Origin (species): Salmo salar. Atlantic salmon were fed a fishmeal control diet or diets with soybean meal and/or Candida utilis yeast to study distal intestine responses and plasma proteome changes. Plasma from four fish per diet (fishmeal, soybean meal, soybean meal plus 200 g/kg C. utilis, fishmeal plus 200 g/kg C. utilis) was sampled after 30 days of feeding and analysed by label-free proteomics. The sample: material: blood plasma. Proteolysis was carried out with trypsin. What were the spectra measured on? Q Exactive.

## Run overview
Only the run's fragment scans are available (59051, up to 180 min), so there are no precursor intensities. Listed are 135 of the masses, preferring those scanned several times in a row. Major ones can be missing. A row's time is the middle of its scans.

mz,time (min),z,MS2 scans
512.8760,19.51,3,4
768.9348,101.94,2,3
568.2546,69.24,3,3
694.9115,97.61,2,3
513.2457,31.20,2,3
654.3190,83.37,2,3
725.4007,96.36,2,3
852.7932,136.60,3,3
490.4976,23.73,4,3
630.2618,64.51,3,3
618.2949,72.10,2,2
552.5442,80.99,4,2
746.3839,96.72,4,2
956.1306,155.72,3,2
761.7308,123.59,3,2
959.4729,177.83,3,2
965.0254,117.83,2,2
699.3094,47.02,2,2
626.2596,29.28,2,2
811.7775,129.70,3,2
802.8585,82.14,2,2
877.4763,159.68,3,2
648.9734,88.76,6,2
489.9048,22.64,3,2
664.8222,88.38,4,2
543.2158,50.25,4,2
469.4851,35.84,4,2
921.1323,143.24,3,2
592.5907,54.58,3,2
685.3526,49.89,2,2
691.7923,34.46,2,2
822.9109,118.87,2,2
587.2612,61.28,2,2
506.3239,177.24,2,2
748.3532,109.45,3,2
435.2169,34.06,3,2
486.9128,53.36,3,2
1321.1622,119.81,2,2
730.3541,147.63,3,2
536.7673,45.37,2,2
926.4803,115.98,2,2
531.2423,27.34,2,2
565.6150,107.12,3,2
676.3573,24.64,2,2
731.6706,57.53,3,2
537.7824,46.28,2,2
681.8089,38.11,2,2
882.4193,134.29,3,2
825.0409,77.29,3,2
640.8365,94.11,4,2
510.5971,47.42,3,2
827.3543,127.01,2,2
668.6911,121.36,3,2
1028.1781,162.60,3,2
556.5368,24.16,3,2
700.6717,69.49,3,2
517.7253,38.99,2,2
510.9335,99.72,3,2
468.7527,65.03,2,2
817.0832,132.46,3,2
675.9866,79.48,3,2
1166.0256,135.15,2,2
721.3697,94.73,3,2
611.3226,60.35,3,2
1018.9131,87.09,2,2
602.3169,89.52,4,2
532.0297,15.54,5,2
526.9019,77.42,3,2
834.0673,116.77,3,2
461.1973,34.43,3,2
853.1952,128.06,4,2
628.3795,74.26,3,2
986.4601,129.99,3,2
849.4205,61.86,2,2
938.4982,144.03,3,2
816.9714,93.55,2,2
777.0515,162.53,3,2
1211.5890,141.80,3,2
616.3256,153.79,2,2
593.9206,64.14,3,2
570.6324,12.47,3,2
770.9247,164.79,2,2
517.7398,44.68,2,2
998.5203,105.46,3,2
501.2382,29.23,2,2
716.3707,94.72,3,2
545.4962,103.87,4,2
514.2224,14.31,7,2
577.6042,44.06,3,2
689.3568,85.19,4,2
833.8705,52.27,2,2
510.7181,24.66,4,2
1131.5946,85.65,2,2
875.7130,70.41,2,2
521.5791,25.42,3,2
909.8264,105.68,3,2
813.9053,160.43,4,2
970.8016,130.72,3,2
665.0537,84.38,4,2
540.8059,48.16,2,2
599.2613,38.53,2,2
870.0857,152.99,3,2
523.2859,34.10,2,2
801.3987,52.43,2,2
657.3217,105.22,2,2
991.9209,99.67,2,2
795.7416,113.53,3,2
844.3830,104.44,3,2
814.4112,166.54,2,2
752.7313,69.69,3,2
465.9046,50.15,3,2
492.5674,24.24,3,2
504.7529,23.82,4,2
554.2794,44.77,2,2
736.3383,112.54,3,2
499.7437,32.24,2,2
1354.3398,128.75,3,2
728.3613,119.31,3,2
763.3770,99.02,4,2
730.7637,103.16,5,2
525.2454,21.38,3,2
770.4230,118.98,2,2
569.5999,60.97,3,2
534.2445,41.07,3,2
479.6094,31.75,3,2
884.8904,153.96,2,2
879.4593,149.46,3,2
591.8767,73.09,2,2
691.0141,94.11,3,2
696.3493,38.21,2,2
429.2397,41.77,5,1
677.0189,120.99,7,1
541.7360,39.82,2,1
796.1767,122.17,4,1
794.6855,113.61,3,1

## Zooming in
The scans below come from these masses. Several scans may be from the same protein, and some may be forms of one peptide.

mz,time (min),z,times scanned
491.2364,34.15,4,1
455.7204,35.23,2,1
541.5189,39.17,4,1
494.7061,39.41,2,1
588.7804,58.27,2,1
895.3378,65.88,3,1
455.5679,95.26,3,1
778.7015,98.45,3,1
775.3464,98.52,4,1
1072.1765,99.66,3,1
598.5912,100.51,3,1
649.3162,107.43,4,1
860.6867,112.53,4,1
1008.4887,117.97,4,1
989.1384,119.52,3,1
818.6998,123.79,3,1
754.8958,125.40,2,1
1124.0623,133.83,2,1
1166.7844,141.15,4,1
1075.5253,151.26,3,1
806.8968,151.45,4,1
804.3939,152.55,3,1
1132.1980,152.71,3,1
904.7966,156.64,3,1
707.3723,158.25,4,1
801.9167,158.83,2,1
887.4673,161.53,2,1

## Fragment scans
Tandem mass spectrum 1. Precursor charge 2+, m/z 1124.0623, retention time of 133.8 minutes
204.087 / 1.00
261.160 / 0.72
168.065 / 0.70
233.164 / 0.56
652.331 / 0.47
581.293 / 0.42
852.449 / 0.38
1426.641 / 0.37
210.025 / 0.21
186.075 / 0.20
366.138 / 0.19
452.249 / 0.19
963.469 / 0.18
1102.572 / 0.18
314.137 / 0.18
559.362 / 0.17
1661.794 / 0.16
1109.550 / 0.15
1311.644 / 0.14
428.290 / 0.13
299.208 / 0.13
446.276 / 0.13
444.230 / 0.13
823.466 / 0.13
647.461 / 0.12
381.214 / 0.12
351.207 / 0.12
Ions assigned:
* 261.16 = b2
* 233.16 = a2
* 652.33 = y6
* 581.29 = y5
* 852.45 = y8
* 452.25 = y4
* 1109.55 = y10
* 1311.64 = y12
* 381.21 = y3
Shortlist:
1. LFVGGLSFDTTEQSLAEAFSK (confidence 90%)

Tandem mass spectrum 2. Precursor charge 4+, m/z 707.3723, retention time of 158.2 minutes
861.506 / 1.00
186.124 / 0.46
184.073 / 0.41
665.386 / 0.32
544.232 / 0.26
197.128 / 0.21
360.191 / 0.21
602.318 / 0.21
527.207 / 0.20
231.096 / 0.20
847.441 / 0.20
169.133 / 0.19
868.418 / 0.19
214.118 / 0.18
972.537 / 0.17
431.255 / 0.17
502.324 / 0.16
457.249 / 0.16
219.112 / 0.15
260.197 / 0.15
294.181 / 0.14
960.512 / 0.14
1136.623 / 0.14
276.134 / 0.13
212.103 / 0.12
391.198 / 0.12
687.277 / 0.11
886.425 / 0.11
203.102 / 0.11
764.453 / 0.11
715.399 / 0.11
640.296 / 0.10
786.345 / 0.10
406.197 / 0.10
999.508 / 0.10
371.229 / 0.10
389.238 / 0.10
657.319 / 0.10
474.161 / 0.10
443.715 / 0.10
Ions assigned:
* 861.51 = y7
* 665.39 = y5
* 544.23 = b5
* 197.13 = int PV
* 360.19 = int PVY
* 602.32 = int PVYLE
* 527.21 = b5-NH3
* 231.10 = int TE
* 169.13 = int PV-CO
* 868.42 = b8-H2O
* 972.54 = y8-NH3
* 431.26 = y7²⁺
* 502.32 = y4
* 219.11 = int FA
* 260.20 = y2
* 1136.62 = y9
* 276.13 = int FQ
* 886.43 = b8
* 203.10 = int TE-CO
* 764.45 = y6
* 715.40 = int PVYLEL
* 640.30 = b6-NH3
* 406.20 = int YLE
* 999.51 = b9
* 371.23 = y3-H2O
* 389.24 = y3
* 657.32 = b6
Shortlist:
1. LSDNNIQTIFAITEEFQPVYLELK via the M+1 peak (confidence 90%)

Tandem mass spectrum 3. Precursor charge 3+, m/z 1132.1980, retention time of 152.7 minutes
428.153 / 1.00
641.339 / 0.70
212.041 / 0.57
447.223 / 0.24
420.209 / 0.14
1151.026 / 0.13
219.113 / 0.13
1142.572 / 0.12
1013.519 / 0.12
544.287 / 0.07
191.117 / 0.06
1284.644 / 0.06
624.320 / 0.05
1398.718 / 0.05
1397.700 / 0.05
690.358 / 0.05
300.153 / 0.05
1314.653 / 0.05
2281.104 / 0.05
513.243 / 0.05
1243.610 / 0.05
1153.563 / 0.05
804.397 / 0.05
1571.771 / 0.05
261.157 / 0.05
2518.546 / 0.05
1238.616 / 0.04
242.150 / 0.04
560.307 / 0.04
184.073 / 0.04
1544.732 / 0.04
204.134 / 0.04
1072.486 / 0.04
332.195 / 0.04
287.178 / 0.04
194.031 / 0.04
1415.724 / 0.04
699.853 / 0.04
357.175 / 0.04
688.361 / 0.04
Ions assigned:
* 641.34 = y5
* 544.29 = y4
Shortlist:
1. TVMPYISTTPAKLLN(deam)PC(cam)TGDQNC(cam)TSPFSYK via the M+2 peak (confidence 15%)
2. TVMPYISTTPAKLLNPC(cam)TGDQN(deam)C(cam)TSPFSYK via the M+2 peak (confidence 15%)
3. TVMPYISTTPAKLLNPC(cam)TGDQNC(cam)TSPFSYK via the M+3 peak (confidence 5%)

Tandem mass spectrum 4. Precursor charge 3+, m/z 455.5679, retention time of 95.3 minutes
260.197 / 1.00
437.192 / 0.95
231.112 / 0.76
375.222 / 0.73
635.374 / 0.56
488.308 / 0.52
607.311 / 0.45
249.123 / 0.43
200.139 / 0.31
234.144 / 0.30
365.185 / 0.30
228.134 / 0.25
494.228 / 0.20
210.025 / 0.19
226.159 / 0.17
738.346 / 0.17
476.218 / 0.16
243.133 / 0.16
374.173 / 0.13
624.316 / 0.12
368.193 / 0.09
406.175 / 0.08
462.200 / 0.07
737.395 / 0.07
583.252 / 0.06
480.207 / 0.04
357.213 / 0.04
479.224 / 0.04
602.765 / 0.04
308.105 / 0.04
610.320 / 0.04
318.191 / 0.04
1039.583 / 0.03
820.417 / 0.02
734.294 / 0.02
Ions assigned:
* 607.31 = y5
* 200.14 = a2
* 234.14 = y2
* 365.19 = y3
* 228.13 = b2
* 494.23 = y4
* 738.35 = y6
* 476.22 = y4-H2O
* 374.17 = int MLE
* 368.19 = b4-H2O
* 610.32 = b6-NH3
Shortlist:
1. NLGTQLMLEMSK (confidence 99%)

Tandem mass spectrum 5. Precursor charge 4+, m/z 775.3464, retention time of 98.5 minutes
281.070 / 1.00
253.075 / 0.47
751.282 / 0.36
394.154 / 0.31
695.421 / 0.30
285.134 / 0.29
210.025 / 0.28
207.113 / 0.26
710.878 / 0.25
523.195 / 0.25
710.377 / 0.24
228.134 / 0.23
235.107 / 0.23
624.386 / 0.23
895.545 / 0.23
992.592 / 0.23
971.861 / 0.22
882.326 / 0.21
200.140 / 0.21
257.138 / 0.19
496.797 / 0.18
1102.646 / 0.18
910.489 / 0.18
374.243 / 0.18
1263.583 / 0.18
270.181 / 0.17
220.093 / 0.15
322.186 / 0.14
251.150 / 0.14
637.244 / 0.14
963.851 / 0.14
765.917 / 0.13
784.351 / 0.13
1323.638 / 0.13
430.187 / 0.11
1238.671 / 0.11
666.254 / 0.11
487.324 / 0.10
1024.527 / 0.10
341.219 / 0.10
Ions assigned:
* 281.07 = b2
* 253.08 = a2
* 394.15 = b3
* 695.42 = y6
* 523.20 = b4
* 228.13 = int VQ
* 624.39 = y5
* 895.55 = y8
* 992.59 = y9
* 200.14 = int VQ-CO
* 496.80 = y9²⁺
* 374.24 = y3
* 322.19 = int IAH
* 251.15 = int HL
* 637.24 = b5
* 963.85 = b15-NH3²⁺
* 487.32 = y4
* 341.22 = int LVQ
Shortlist:
1. C(pyrocam)HLENDMYTMSHYYDYPSIAHLVQK (confidence 40%)

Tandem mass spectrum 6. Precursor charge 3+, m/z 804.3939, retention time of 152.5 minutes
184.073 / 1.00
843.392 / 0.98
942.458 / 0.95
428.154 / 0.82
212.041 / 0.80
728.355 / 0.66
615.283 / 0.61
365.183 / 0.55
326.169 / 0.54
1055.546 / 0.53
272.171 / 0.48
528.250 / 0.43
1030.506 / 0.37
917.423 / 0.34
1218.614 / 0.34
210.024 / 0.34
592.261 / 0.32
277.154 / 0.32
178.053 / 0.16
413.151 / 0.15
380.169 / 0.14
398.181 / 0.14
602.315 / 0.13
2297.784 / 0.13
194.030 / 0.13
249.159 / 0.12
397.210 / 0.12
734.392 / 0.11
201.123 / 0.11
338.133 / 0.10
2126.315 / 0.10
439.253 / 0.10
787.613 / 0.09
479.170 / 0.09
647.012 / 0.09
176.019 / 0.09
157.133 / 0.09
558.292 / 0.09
Ions assigned:
* 843.39 = y7
* 942.46 = y8
* 728.36 = y6
* 615.28 = y5
* 365.18 = y3
* 326.17 = int PID
* 1055.55 = y9
* 528.25 = y4
* 1030.51 = b9
* 917.42 = b8
* 1218.61 = y10
* 592.26 = b5
* 277.15 = int LY
* 602.32 = int PIDLY
* 249.16 = int LY-CO
* 201.12 = int LS
* 338.13 = int SYS
* 439.25 = int PIDL
* 157.13 = a2
Shortlist:
1. LAEDYPIDLYYLVDLSYSMK (confidence 99%)

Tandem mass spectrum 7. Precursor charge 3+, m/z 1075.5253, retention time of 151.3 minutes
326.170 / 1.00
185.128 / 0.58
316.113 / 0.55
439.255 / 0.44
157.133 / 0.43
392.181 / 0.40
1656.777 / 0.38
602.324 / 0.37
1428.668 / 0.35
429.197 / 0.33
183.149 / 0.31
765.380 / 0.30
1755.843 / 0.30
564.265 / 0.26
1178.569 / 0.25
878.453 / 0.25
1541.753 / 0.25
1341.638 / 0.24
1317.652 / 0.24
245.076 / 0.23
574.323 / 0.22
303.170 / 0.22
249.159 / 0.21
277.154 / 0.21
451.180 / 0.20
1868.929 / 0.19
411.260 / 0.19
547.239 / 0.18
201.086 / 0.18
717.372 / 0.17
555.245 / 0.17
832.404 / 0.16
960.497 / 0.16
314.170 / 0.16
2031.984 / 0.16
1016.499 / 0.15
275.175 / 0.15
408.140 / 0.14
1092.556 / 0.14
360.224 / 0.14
Relative to scan 6, this peptide measures about 813.39 Da heavier. Moved by the same mass: that scan's y3 to 1178.57 (y10 here), y4 to 1341.64 (y11 here), y5 to 1428.67 (y12 here), y6 to 1541.75 (y13 here), y7 to 1656.78 (y14 here).
Ions assigned:
* 326.17 = int PID
* 185.13 = b2
* 316.11 = int AED
* 439.26 = int PIDL
* 157.13 = a2
* 392.18 = int DLY
* 1656.78 = y14
* 1428.67 = y12
* 429.20 = b4
* 765.38 = int PIDLYY
* 1755.84 = y15
* 1178.57 = y10
* 1541.75 = y13
* 1341.64 = y11
* 245.08 = int ED
* 249.16 = int LY-CO
* 277.15 = int LY
* 1868.93 = y16
* 201.09 = int AE
* 717.37 = y6
* 555.25 = int DLYY
* 832.40 = y7
* 960.50 = y8
* 314.17 = b3
* 2031.98 = y17
* 1016.50 = y17²⁺
* 408.14 = int EDY
* 360.22 = y3
Shortlist:
1. LAEDYPIDLYYLVDLSYSMKDDLENVK (confidence 99%)

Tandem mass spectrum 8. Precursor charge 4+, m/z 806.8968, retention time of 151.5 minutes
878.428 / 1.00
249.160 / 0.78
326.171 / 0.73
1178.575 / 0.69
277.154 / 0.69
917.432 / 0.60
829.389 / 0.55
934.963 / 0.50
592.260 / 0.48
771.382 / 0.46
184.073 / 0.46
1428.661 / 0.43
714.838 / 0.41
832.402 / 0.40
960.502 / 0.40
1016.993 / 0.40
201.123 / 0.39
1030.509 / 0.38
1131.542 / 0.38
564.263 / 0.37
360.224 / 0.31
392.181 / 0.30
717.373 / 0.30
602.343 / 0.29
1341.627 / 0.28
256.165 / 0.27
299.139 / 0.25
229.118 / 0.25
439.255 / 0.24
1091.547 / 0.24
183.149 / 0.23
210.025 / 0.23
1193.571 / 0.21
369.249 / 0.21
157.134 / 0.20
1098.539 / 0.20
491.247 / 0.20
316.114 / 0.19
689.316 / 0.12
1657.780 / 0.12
The same neutral mass as scan 7, at another charge and at about the same time. Recurring here: scan 7's y3, y6, y7, y8, y10, y11 and y12.
Ions assigned:
* 878.43 = y15²⁺
* 249.16 = int LY-CO
* 326.17 = int PID
* 1178.58 = y10
* 277.15 = int LY
* 917.43 = b8
* 934.96 = y16²⁺
* 592.26 = b5
* 771.38 = y13²⁺
* 1428.66 = y12
* 714.84 = y12²⁺
* 832.40 = y7
* 960.50 = y8
* 201.12 = int LS
* 1030.51 = b9
* 564.26 = a5
* 360.22 = y3
* 392.18 = int DLY
* 717.37 = y6
* 602.34 = y5
* 1341.63 = y11
* 229.12 = int ID
* 439.26 = int PIDL
* 1091.55 = y9
* 1193.57 = b10
* 157.13 = a2
* 491.25 = int YLVD
* 316.11 = int AED
* 689.32 = b6
Shortlist:
1. LAEDYPIDLYYLVDLSYSMKDDLENVK (confidence 99%)

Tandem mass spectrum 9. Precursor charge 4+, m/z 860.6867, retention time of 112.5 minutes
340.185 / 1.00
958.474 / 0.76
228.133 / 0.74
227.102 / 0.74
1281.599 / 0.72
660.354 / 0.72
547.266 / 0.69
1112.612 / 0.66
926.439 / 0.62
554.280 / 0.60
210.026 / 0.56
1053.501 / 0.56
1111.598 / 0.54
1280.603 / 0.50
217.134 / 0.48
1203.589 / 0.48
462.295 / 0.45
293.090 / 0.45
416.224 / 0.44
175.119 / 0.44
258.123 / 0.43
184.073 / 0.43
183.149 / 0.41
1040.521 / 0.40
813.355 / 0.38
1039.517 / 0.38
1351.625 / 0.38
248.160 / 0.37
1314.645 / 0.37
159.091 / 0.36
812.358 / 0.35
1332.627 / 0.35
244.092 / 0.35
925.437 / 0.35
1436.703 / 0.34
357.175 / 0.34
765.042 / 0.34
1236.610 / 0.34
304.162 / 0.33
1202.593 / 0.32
Ions assigned:
* 340.19 = int EPL
* 228.13 = b2
* 660.35 = y6
* 547.27 = y5
* 416.22 = y4
* 175.12 = y1
* 1351.63 = y12
* 1314.65 = y24²⁺
* 1436.70 = y26²⁺
* 357.18 = b3
* 1236.61 = y11
Shortlist:
1. LNEPLPFGPSVSHLC(cam)LPTKDFSENVLMSPGR via the M+1 peak (confidence 90%)

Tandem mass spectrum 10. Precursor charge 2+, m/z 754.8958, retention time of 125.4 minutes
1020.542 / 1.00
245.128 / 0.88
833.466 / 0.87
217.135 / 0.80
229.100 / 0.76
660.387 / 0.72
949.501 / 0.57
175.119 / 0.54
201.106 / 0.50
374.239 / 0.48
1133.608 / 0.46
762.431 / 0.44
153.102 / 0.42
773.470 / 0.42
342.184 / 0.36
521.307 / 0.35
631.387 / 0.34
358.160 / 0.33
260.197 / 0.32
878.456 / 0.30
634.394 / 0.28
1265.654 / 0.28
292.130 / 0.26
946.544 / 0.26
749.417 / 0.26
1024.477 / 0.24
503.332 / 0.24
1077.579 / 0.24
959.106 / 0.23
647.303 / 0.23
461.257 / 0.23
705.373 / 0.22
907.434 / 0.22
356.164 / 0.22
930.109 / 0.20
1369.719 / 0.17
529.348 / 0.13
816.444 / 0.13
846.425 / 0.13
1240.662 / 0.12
Ions assigned:
* 1020.54 = y9
* 245.13 = b2
* 217.14 = a2
* 949.50 = y8
* 374.24 = y3
* 1133.61 = y10
* 342.18 = int PMI
* 521.31 = y4
* 358.16 = b3-H2O
* 260.20 = y2
* 878.46 = y7
* 634.39 = y5
* 749.42 = y6
Shortlist:
1. FPMIAAEDLFNLK (confidence 99%)

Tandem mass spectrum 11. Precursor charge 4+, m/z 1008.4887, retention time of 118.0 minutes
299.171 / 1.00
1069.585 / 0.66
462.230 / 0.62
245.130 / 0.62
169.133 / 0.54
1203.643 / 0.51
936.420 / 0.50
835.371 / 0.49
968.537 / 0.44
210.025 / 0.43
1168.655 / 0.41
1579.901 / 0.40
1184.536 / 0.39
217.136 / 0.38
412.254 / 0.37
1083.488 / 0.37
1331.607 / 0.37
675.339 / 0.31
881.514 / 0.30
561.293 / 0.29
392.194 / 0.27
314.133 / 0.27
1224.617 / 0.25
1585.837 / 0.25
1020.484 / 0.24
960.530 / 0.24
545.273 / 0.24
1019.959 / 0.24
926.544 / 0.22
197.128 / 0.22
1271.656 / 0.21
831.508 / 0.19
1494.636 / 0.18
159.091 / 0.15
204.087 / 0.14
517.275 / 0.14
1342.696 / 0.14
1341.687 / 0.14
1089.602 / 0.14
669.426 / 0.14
Ions assigned:
* 462.23 = y5
* 1203.64 = b11
* 936.42 = y9
* 835.37 = y8
* 1184.54 = y11
* 1083.49 = y10
* 1331.61 = y12
* 675.34 = y7
* 561.29 = y6
* 314.13 = int PDT
* 545.27 = int PVGGAY
* 1019.96 = y19²⁺
* 926.54 = b9
* 1089.60 = b10
* 669.43 = b6
Shortlist:
1. KVITNIGEAYNPDTGVFTAPVGGAYYFTFTC(cam)NVGNSGK via the M+1 peak (confidence 90%)

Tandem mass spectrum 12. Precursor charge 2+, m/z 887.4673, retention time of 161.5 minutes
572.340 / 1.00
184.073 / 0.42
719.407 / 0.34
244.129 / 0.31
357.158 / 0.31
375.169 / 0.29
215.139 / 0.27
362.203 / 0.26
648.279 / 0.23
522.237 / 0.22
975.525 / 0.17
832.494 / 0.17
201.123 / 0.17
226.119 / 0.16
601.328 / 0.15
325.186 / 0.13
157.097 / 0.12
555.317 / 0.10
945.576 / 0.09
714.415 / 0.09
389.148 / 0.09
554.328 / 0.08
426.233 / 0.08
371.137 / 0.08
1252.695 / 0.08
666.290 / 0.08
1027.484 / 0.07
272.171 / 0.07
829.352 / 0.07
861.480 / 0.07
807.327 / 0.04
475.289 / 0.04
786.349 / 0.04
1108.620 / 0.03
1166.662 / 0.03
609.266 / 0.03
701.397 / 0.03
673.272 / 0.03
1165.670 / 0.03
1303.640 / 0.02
Ions assigned:
* 572.34 = y5
* 719.41 = y6
* 244.13 = b2
* 357.16 = b3-H2O
* 375.17 = b3
* 362.20 = y3
* 648.28 = b6-H2O
* 522.24 = b4
* 832.49 = y7
* 226.12 = b2-H2O
* 325.19 = int PIN
* 157.10 = b1
* 555.32 = y5-NH3
* 945.58 = y8
* 554.33 = y5-H2O
* 426.23 = int PINT
* 1252.70 = y11
* 666.29 = b6
* 829.35 = b7
* 475.29 = y4
* 609.27 = b5
* 701.40 = y6-H2O
* 1165.67 = y10
Shortlist:
1. (carb)-ISMFSGYLLFPINTK (confidence 90%)

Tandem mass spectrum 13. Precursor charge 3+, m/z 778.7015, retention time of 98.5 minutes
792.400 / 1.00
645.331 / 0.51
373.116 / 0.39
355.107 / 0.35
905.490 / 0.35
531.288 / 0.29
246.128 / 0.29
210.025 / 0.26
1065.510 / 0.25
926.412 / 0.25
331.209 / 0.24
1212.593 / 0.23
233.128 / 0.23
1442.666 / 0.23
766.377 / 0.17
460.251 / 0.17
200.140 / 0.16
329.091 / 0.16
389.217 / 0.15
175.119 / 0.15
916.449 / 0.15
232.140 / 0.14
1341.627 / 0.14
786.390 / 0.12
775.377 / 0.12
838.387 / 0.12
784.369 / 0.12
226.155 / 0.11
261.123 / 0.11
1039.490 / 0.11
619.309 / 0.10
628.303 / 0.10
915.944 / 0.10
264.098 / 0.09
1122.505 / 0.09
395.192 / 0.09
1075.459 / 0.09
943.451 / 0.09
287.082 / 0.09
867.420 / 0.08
Ions assigned:
* 792.40 = y7
* 645.33 = y6
* 373.12 = b3-H2O
* 905.49 = y8
* 531.29 = y5
* 1065.51 = y9
* 331.21 = y3
* 1212.59 = y10
* 233.13 = int PY-CO
* 1442.67 = y12
* 766.38 = int PYKTEF
* 460.25 = y4
* 389.22 = int PYK
* 175.12 = y1
* 916.45 = y15²⁺ 13C
* 232.14 = y2
* 1341.63 = y11
* 775.38 = y7-NH3
* 261.12 = int PY
* 619.31 = int PYKTE
* 628.30 = y6-NH3
* 915.94 = y15²⁺
* 1122.51 = b9
* 867.42 = y14²⁺
Shortlist:
1. ETC(cam)LPYKTEFC(cam)IFNAEVGR (confidence 99%)

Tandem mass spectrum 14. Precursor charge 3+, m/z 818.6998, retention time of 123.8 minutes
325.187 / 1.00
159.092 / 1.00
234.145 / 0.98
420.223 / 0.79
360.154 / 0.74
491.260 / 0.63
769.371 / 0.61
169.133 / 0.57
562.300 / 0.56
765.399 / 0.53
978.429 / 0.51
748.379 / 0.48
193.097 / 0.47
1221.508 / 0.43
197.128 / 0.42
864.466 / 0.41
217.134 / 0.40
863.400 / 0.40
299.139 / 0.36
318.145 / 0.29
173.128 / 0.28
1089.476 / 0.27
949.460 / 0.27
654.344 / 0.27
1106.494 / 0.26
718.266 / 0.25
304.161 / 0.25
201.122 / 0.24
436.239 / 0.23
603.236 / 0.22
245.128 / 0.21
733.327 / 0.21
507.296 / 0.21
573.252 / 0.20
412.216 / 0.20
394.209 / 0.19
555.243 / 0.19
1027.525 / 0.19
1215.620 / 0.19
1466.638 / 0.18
Ions assigned:
* 325.19 = int PVQ
* 159.09 = Imm-W
* 234.15 = y2
* 420.22 = y3
* 360.15 = int DPF
* 491.26 = y4
* 169.13 = int PV-CO
* 562.30 = y5
* 978.43 = y8
* 748.38 = y6
* 193.10 = a2
* 1221.51 = y10
* 197.13 = int PV
* 217.13 = int PF-CO
* 863.40 = y7
* 318.15 = b3
* 173.13 = int SI-CO
* 1089.48 = y9-NH3
* 654.34 = int PVQSIE
* 1106.49 = y9
* 718.27 = int PFDQDD
* 201.12 = int SI
* 603.24 = int PFDQD
* 245.13 = int PF
* 733.33 = y12²⁺
* 412.22 = int PVQS
Shortlist:
1. GYPVQSIEDPFDQDDWAAWSK (confidence 99%)
Probable second peptide in the scan: GNIDQNLALEGLTSYVSLETSTK [z=3] - y4 436.24, y7 765.40, y8 864.47, y9 1027.53

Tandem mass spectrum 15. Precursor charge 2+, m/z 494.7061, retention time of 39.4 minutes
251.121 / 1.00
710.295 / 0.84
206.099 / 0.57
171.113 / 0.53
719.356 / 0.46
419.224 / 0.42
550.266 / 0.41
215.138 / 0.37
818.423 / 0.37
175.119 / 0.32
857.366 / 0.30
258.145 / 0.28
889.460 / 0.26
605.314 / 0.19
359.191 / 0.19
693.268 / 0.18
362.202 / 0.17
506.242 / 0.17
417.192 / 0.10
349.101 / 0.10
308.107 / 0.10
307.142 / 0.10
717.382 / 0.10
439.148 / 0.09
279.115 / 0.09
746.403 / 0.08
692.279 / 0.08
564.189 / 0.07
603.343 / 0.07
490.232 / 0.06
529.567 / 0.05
Ions assigned:
* 251.12 = a2
* 710.30 = y6
* 419.22 = y4
* 550.27 = y5
* 857.37 = y7
* 258.15 = y2-NH3
* 693.27 = y6-NH3
* 362.20 = y3
* 349.10 = int C(cam)MG
* 308.11 = int FC(cam)
* 439.15 = b3
* 279.12 = b2
* 692.28 = y6-H2O
Shortlist:
1. MFC(cam)MGSQK (confidence 99%)
Probable second peptide in the scan: VAVNVEETK [z=2] - b2 171.11, y4 506.24, y5 605.31, y6 719.36, y7 818.42, y8 889.46

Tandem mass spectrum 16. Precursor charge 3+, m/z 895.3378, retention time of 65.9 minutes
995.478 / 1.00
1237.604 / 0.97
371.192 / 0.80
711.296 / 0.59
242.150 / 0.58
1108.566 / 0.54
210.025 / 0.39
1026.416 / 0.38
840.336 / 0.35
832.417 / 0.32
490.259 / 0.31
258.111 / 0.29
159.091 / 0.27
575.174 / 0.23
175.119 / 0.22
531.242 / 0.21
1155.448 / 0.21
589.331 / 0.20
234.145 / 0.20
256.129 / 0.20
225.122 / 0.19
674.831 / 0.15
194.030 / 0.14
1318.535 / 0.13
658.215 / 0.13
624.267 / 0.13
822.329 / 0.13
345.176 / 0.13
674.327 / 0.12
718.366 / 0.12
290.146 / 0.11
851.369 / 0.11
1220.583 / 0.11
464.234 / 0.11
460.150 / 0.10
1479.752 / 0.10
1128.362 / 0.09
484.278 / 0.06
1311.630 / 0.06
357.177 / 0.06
Ions assigned:
* 711.30 = y6
* 1026.42 = y8
* 840.34 = y7
* 159.09 = Imm-W
* 575.17 = int PC(cam)DSD
* 531.24 = b5
* 1155.45 = y9
* 234.15 = y2
* 256.13 = b3-H2O
* 1318.54 = y10
* 624.27 = y5
* 822.33 = y7-H2O
* 345.18 = y3-H2O
* 464.23 = y4
* 460.15 = int PC(cam)DS
* 357.18 = int VQE
Shortlist:
1. SSVQEPC(cam)DSDTC(cam)YEWESC(cam)TESK (confidence 90%)

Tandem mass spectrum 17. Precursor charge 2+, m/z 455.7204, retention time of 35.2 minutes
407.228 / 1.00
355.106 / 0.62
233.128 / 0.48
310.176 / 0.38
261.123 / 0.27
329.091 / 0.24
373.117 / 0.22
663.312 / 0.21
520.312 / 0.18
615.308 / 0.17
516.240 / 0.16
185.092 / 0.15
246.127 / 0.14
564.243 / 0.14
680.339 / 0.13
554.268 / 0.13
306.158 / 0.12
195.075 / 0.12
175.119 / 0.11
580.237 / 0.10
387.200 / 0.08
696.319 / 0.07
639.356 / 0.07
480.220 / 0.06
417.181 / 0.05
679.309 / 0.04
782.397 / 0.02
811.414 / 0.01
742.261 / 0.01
Ions assigned:
* 407.23 = y3
* 310.18 = y2
* 373.12 = b3-H2O
* 663.31 = y5-NH3
* 520.31 = y4
* 680.34 = y5
Shortlist:
1. ETC(cam)LPYK (confidence 95%)

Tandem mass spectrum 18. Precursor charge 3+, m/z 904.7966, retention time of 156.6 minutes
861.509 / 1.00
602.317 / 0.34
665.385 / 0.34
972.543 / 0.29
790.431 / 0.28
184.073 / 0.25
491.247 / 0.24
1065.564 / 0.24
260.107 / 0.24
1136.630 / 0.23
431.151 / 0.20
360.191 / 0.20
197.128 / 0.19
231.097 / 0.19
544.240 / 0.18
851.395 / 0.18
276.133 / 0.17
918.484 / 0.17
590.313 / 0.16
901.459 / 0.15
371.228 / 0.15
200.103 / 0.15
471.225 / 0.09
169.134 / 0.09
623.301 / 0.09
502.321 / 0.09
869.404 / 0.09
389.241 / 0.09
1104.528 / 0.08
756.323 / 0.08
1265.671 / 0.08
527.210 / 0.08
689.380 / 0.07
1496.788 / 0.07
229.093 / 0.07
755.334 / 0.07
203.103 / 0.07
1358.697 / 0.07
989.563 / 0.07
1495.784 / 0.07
Ions assigned:
* 861.51 = y7
* 602.32 = int PVYLE
* 665.39 = y5
* 972.54 = y8-NH3
* 1136.63 = y9
* 431.15 = b4
* 360.19 = int PVY
* 197.13 = int PV
* 231.10 = int TE
* 276.13 = int FQ
* 371.23 = y3-H2O
* 169.13 = int PV-CO
* 502.32 = y4
* 869.40 = b8-NH3
* 389.24 = y3
* 1104.53 = b10
* 1265.67 = y10
* 527.21 = b5-NH3
* 229.09 = int NN
* 755.33 = b7-H2O
* 203.10 = int TE-CO
* 989.56 = y8
Shortlist:
1. SDNNIQTIFAITEEFQPVYLELK (confidence 99%)

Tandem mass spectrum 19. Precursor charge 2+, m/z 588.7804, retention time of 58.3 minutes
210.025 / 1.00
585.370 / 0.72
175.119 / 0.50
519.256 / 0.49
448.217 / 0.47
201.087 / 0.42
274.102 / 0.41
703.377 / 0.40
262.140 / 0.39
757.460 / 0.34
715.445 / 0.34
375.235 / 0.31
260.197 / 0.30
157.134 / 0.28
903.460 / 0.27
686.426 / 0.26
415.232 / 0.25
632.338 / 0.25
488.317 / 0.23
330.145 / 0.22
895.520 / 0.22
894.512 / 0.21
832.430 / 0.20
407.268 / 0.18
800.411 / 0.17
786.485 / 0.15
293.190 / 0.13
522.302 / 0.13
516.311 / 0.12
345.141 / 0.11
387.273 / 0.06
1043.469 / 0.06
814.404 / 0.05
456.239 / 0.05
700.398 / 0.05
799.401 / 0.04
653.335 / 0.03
Ions assigned:
* 519.26 = y4
* 448.22 = y3
* 274.10 = b3
* 703.38 = y6
* 262.14 = y2
* 903.46 = y8
* 632.34 = y5
* 832.43 = y7
* 345.14 = b4
* 814.40 = y7-H2O
Shortlist:
1. SGEAEALAWDK (confidence 99%)

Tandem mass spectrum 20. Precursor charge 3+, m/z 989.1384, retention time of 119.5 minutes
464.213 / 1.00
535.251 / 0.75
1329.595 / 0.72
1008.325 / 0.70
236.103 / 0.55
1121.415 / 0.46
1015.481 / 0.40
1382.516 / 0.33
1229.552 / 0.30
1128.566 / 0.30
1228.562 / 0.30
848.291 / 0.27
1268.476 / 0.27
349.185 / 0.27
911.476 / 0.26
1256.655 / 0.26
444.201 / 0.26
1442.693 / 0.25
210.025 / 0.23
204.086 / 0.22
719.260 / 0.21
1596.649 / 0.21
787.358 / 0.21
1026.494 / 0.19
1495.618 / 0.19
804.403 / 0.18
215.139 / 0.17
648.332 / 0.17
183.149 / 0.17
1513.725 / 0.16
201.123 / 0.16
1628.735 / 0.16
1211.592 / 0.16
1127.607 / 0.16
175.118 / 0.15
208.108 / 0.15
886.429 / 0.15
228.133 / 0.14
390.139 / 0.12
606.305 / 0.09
Ions assigned:
* 1008.33 = y7
* 1121.42 = y8
* 1382.52 = y10
* 848.29 = y6
* 1268.48 = y9
* 1256.66 = b11
* 444.20 = y3
* 719.26 = y5
* 1596.65 = y12
* 1495.62 = y11
* 1127.61 = b10
Shortlist:
1. IKPLGFNEEVEITLNFIC(cam)EC(cam)DC(cam)HK (confidence 90%)

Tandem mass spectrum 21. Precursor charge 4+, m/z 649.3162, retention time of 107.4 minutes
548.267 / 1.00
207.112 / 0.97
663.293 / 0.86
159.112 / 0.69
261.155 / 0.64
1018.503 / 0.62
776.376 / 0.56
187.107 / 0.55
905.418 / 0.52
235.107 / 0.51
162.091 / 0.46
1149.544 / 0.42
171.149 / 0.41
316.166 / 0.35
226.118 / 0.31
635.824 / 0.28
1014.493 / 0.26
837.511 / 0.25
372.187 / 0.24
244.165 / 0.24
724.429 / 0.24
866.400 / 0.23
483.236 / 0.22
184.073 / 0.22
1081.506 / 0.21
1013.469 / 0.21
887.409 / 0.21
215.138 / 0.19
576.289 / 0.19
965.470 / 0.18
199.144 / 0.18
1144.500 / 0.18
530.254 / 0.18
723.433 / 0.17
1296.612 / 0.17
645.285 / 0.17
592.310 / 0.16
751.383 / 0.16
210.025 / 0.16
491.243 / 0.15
Ions assigned:
* 548.27 = b5
* 207.11 = a2
* 663.29 = y6
* 159.11 = int SV-CO
* 261.16 = y2
* 1018.50 = y9
* 776.38 = y7
* 187.11 = int SV
* 905.42 = y8
* 235.11 = b2
* 1149.54 = y10
* 171.15 = int VV-CO
* 316.17 = b3-H2O
* 372.19 = y3-H2O
* 1081.51 = y18²⁺
* 887.41 = y8-H2O
* 199.14 = int VV
* 1296.61 = y11
* 645.29 = y6-H2O
* 491.24 = y4
Shortlist:
1. FSVVDQEKIDHFMLELDGTENK (confidence 99%)

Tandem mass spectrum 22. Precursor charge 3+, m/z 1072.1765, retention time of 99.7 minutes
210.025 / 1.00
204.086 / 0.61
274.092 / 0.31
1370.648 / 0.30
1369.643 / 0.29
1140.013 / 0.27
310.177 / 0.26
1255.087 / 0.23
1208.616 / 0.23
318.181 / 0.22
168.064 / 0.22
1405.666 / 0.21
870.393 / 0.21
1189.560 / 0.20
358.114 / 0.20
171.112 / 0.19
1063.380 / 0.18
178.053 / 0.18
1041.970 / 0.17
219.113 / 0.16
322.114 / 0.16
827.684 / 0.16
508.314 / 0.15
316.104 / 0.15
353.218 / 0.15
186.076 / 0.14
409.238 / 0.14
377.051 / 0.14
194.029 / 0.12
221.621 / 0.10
Ions assigned:
* 1370.65 = y12
* 1140.01 = y19²⁺
* 310.18 = y2
* 1255.09 = y21²⁺
* 318.18 = b3
* 1405.67 = y24²⁺
* 1189.56 = y20²⁺
* 171.11 = b2
* 508.31 = y4
* 409.24 = y3
Shortlist:
1. VAFSTSLMVNDEHYHLGPFDEN(deam)TTVVYK (confidence 60%)
2. VAFSTSLMVN(deam)DEHYHLGPFDENTTVVYK (confidence 15%)

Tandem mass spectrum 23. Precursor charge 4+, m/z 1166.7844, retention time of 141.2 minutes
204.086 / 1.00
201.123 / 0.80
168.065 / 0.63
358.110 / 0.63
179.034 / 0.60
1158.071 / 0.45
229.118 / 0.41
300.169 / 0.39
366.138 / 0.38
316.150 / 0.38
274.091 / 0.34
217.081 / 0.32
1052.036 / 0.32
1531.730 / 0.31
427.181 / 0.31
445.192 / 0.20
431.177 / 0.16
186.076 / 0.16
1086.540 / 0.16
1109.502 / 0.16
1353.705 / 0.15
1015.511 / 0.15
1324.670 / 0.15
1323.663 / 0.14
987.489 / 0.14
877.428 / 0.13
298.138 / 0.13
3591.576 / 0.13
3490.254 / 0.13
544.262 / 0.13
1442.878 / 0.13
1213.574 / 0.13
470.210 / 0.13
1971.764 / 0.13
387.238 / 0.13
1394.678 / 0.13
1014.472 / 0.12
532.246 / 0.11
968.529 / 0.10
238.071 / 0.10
Ions assigned: nothing assigned
Shortlist: no reliable match

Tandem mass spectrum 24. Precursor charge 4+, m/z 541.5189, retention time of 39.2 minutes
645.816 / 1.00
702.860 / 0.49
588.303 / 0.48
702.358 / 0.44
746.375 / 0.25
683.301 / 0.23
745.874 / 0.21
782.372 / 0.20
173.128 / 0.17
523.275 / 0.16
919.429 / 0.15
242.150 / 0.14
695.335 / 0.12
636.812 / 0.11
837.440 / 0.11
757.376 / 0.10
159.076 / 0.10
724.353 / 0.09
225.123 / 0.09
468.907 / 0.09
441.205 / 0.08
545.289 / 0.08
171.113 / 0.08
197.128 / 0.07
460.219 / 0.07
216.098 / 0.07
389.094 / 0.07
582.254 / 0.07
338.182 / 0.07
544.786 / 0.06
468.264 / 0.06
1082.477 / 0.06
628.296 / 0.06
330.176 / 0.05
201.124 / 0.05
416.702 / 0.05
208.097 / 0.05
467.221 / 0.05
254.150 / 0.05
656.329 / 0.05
Ions assigned:
* 683.30 = y5
* 782.37 = y6
* 523.28 = y4
* 919.43 = y7
* 242.15 = b2
* 225.12 = b2-NH3
* 460.22 = y7²⁺
Shortlist:
1. LQPTNQINTAYHVC(cam)PHNR (confidence 90%)

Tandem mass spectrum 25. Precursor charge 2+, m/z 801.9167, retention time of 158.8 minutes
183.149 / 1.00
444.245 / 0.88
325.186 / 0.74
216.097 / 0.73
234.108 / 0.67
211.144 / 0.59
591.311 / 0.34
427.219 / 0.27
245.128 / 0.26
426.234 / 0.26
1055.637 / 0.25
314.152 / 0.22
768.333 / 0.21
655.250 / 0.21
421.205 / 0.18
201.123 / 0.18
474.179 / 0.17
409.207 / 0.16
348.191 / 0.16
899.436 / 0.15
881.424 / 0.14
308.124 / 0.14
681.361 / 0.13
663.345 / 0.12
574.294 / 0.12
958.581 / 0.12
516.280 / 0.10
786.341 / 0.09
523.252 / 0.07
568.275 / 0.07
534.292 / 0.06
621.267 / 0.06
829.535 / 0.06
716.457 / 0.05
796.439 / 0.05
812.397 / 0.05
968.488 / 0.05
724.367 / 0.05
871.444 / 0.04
Ions assigned:
* 183.15 = int PI-CO
* 444.25 = y4
* 325.19 = int PIN
* 216.10 = y2-H2O
* 234.11 = y2
* 211.14 = int PI
* 591.31 = y5
* 427.22 = y4-NH3
* 245.13 = int FP
* 426.23 = y4-H2O
* 314.15 = b3-H2O
* 768.33 = b7-H2O
* 421.21 = int SGYL
* 201.12 = b2
* 899.44 = b8
* 881.42 = b8-H2O
* 308.12 = int SGY
* 786.34 = b7
Shortlist:
1. ISMFSGYLLFPINT (confidence 90%)

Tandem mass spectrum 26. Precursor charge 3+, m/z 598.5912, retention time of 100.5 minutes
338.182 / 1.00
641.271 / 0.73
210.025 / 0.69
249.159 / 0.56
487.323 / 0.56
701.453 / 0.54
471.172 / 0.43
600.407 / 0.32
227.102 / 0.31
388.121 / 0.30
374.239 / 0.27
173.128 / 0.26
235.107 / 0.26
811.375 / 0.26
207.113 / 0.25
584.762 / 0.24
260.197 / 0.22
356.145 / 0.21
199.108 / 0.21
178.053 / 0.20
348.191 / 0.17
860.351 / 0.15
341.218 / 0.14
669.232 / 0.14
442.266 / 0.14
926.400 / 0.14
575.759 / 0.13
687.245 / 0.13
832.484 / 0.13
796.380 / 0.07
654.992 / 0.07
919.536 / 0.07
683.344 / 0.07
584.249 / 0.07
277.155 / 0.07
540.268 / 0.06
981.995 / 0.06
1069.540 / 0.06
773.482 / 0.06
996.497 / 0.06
Ions assigned: nothing assigned
Shortlist: unassigned

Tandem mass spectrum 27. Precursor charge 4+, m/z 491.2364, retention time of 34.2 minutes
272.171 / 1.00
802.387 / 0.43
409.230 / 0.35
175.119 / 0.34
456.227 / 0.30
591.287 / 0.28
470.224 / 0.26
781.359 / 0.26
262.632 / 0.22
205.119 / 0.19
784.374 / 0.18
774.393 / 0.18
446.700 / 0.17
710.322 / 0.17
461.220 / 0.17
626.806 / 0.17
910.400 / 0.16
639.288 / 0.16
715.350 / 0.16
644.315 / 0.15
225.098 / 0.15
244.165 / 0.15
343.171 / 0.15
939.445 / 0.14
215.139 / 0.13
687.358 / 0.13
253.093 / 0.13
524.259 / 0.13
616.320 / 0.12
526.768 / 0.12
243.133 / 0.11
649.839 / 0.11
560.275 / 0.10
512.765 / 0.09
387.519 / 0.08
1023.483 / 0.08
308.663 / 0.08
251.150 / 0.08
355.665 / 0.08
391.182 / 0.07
Ions assigned:
* 272.17 = y2
* 802.39 = b8
* 409.23 = y3
* 175.12 = y1
* 591.29 = b11²⁺
* 470.22 = b9²⁺
* 781.36 = y7
* 262.63 = y4²⁺
* 205.12 = y3²⁺
* 784.37 = b8-H2O
* 774.39 = a8
* 446.70 = y8-H2O²⁺
* 710.32 = y6
* 461.22 = b9-H2O²⁺
* 626.81 = b12²⁺
* 910.40 = y8
* 639.29 = y5
* 715.35 = b7
* 644.32 = b6
* 225.10 = int SH
* 343.17 = b3
* 939.45 = b9
* 215.14 = int LE-CO
* 687.36 = a7
* 253.09 = int DH
* 524.26 = y4
* 616.32 = a6
* 526.77 = b10²⁺
* 243.13 = int LE
* 387.52 = y10³⁺
* 1023.48 = y9
* 251.15 = int HL
* 355.67 = y6²⁺
* 391.18 = y7²⁺
Shortlist:
1. ADRPGFASHLEAADDHPR (confidence 99%)

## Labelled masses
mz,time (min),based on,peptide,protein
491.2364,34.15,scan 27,ADRPGFASHLEAADDHPR,ITB1
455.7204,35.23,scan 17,ETC(cam)LPYK,CO6
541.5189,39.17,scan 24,LQPTNQINTAYHVC(cam)PHNR,a variant or close relative of prozb
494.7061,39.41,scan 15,MFC(cam)MGSQK,prozb
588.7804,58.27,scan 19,SGEAEALAWDK,CO6
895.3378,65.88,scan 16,SSVQEPC(cam)DSDTC(cam)YEWESC(cam)TESK,CO6
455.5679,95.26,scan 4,NLGTQLMLEMSK,ITB1
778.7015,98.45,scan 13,ETC(cam)LPYKTEFC(cam)IFNAEVGR,CO6
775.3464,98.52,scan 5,C(pyrocam)HLENDMYTMSHYYDYPSIAHLVQK (only a guess),"ITB1 (or a close relative), if the peptide is right"
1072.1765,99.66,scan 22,VAFSTSLMVNDEHYHLGPFDEN(deam)TTVVYK (uncertain),"Cerebellin-2 (A0ABM3CYA5), if the peptide is right"
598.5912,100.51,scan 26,unknown,-
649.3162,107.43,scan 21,FSVVDQEKIDHFMLELDGTENK,ENO3
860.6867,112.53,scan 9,LNEPLPFGPSVSHLC(cam)LPTKDFSENVLMSPGR via the M+1 peak,prozb
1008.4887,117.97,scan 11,KVITNIGEAYNPDTGVFTAPVGGAYYFTFTC(cam)NVGNSGK via the M+1 peak,Cerebellin-2 (A0ABM3CYA5)
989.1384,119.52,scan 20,IKPLGFNEEVEITLNFIC(cam)EC(cam)DC(cam)HK,ITB1
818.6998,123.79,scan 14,GYPVQSIEDPFDQDDWAAWSK,a variant or close relative of ENO3
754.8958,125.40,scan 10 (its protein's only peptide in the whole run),FPMIAAEDLFNLK,Galectin-3-binding protein A (A0A1S3T456) (rests on one peptide)
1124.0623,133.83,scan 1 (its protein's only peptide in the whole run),LFVGGLSFDTTEQSLAEAFSK,Hyperosmotic glycine rich protein (Q7ZYV6) (rests on one peptide)
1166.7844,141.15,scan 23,unknown,-
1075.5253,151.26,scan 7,LAEDYPIDLYYLVDLSYSMKDDLENVK,ITB1
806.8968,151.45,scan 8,LAEDYPIDLYYLVDLSYSMKDDLENVK,ITB1
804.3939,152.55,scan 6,LAEDYPIDLYYLVDLSYSMK,ITB1
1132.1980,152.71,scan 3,TVMPYISTTPAKLLN(deam)PC(cam)TGDQNC(cam)TSPFSYK via the M+2 peak (only a guess),"a variant or close relative of ITB1, if the peptide is right"
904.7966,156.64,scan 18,SDNNIQTIFAITEEFQPVYLELK,ITB1
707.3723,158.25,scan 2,LSDNNIQTIFAITEEFQPVYLELK via the M+1 peak,ITB1
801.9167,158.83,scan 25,ISMFSGYLLFPINT,Cerebellin-2 (A0ABM3CYA5)
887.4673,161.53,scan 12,(carb)-ISMFSGYLLFPINTK,Cerebellin-2 (A0ABM3CYA5)

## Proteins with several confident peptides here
- Scans 2, 4, 6, 7, 8, 18, 20 and 27: 7 peptides of Integrin beta (ITB1, C0HBK5). These scans cover residues 148-186, 326-349, 446-469 and 743-760 of its 767 residues. Scans 3 and 5 may belong here too.
- Scans 9, 15 and 24: 3 peptides of Vitamin K-dependent protein Z (prozb, A0A1S3MXU2) or of its close relatives.
- Scans 11, 12 and 25: 3 peptides of Cerebellin-2 (LOC123727253, A0ABM3CYA5). These scans cover residues 119-156 and 215-229 of its 229 residues. Scan 22 may belong here too.
- Scans 13, 16, 17 and 19: 4 peptides of Complement component C6 (CO6, C0H9G0). These scans cover residues 453-463, 796-814 and 861-882 of its 940 residues.
- Scans 14 and 21: 2 peptides of Beta-enolase (ENO3, B5DGQ7) or of its close relatives.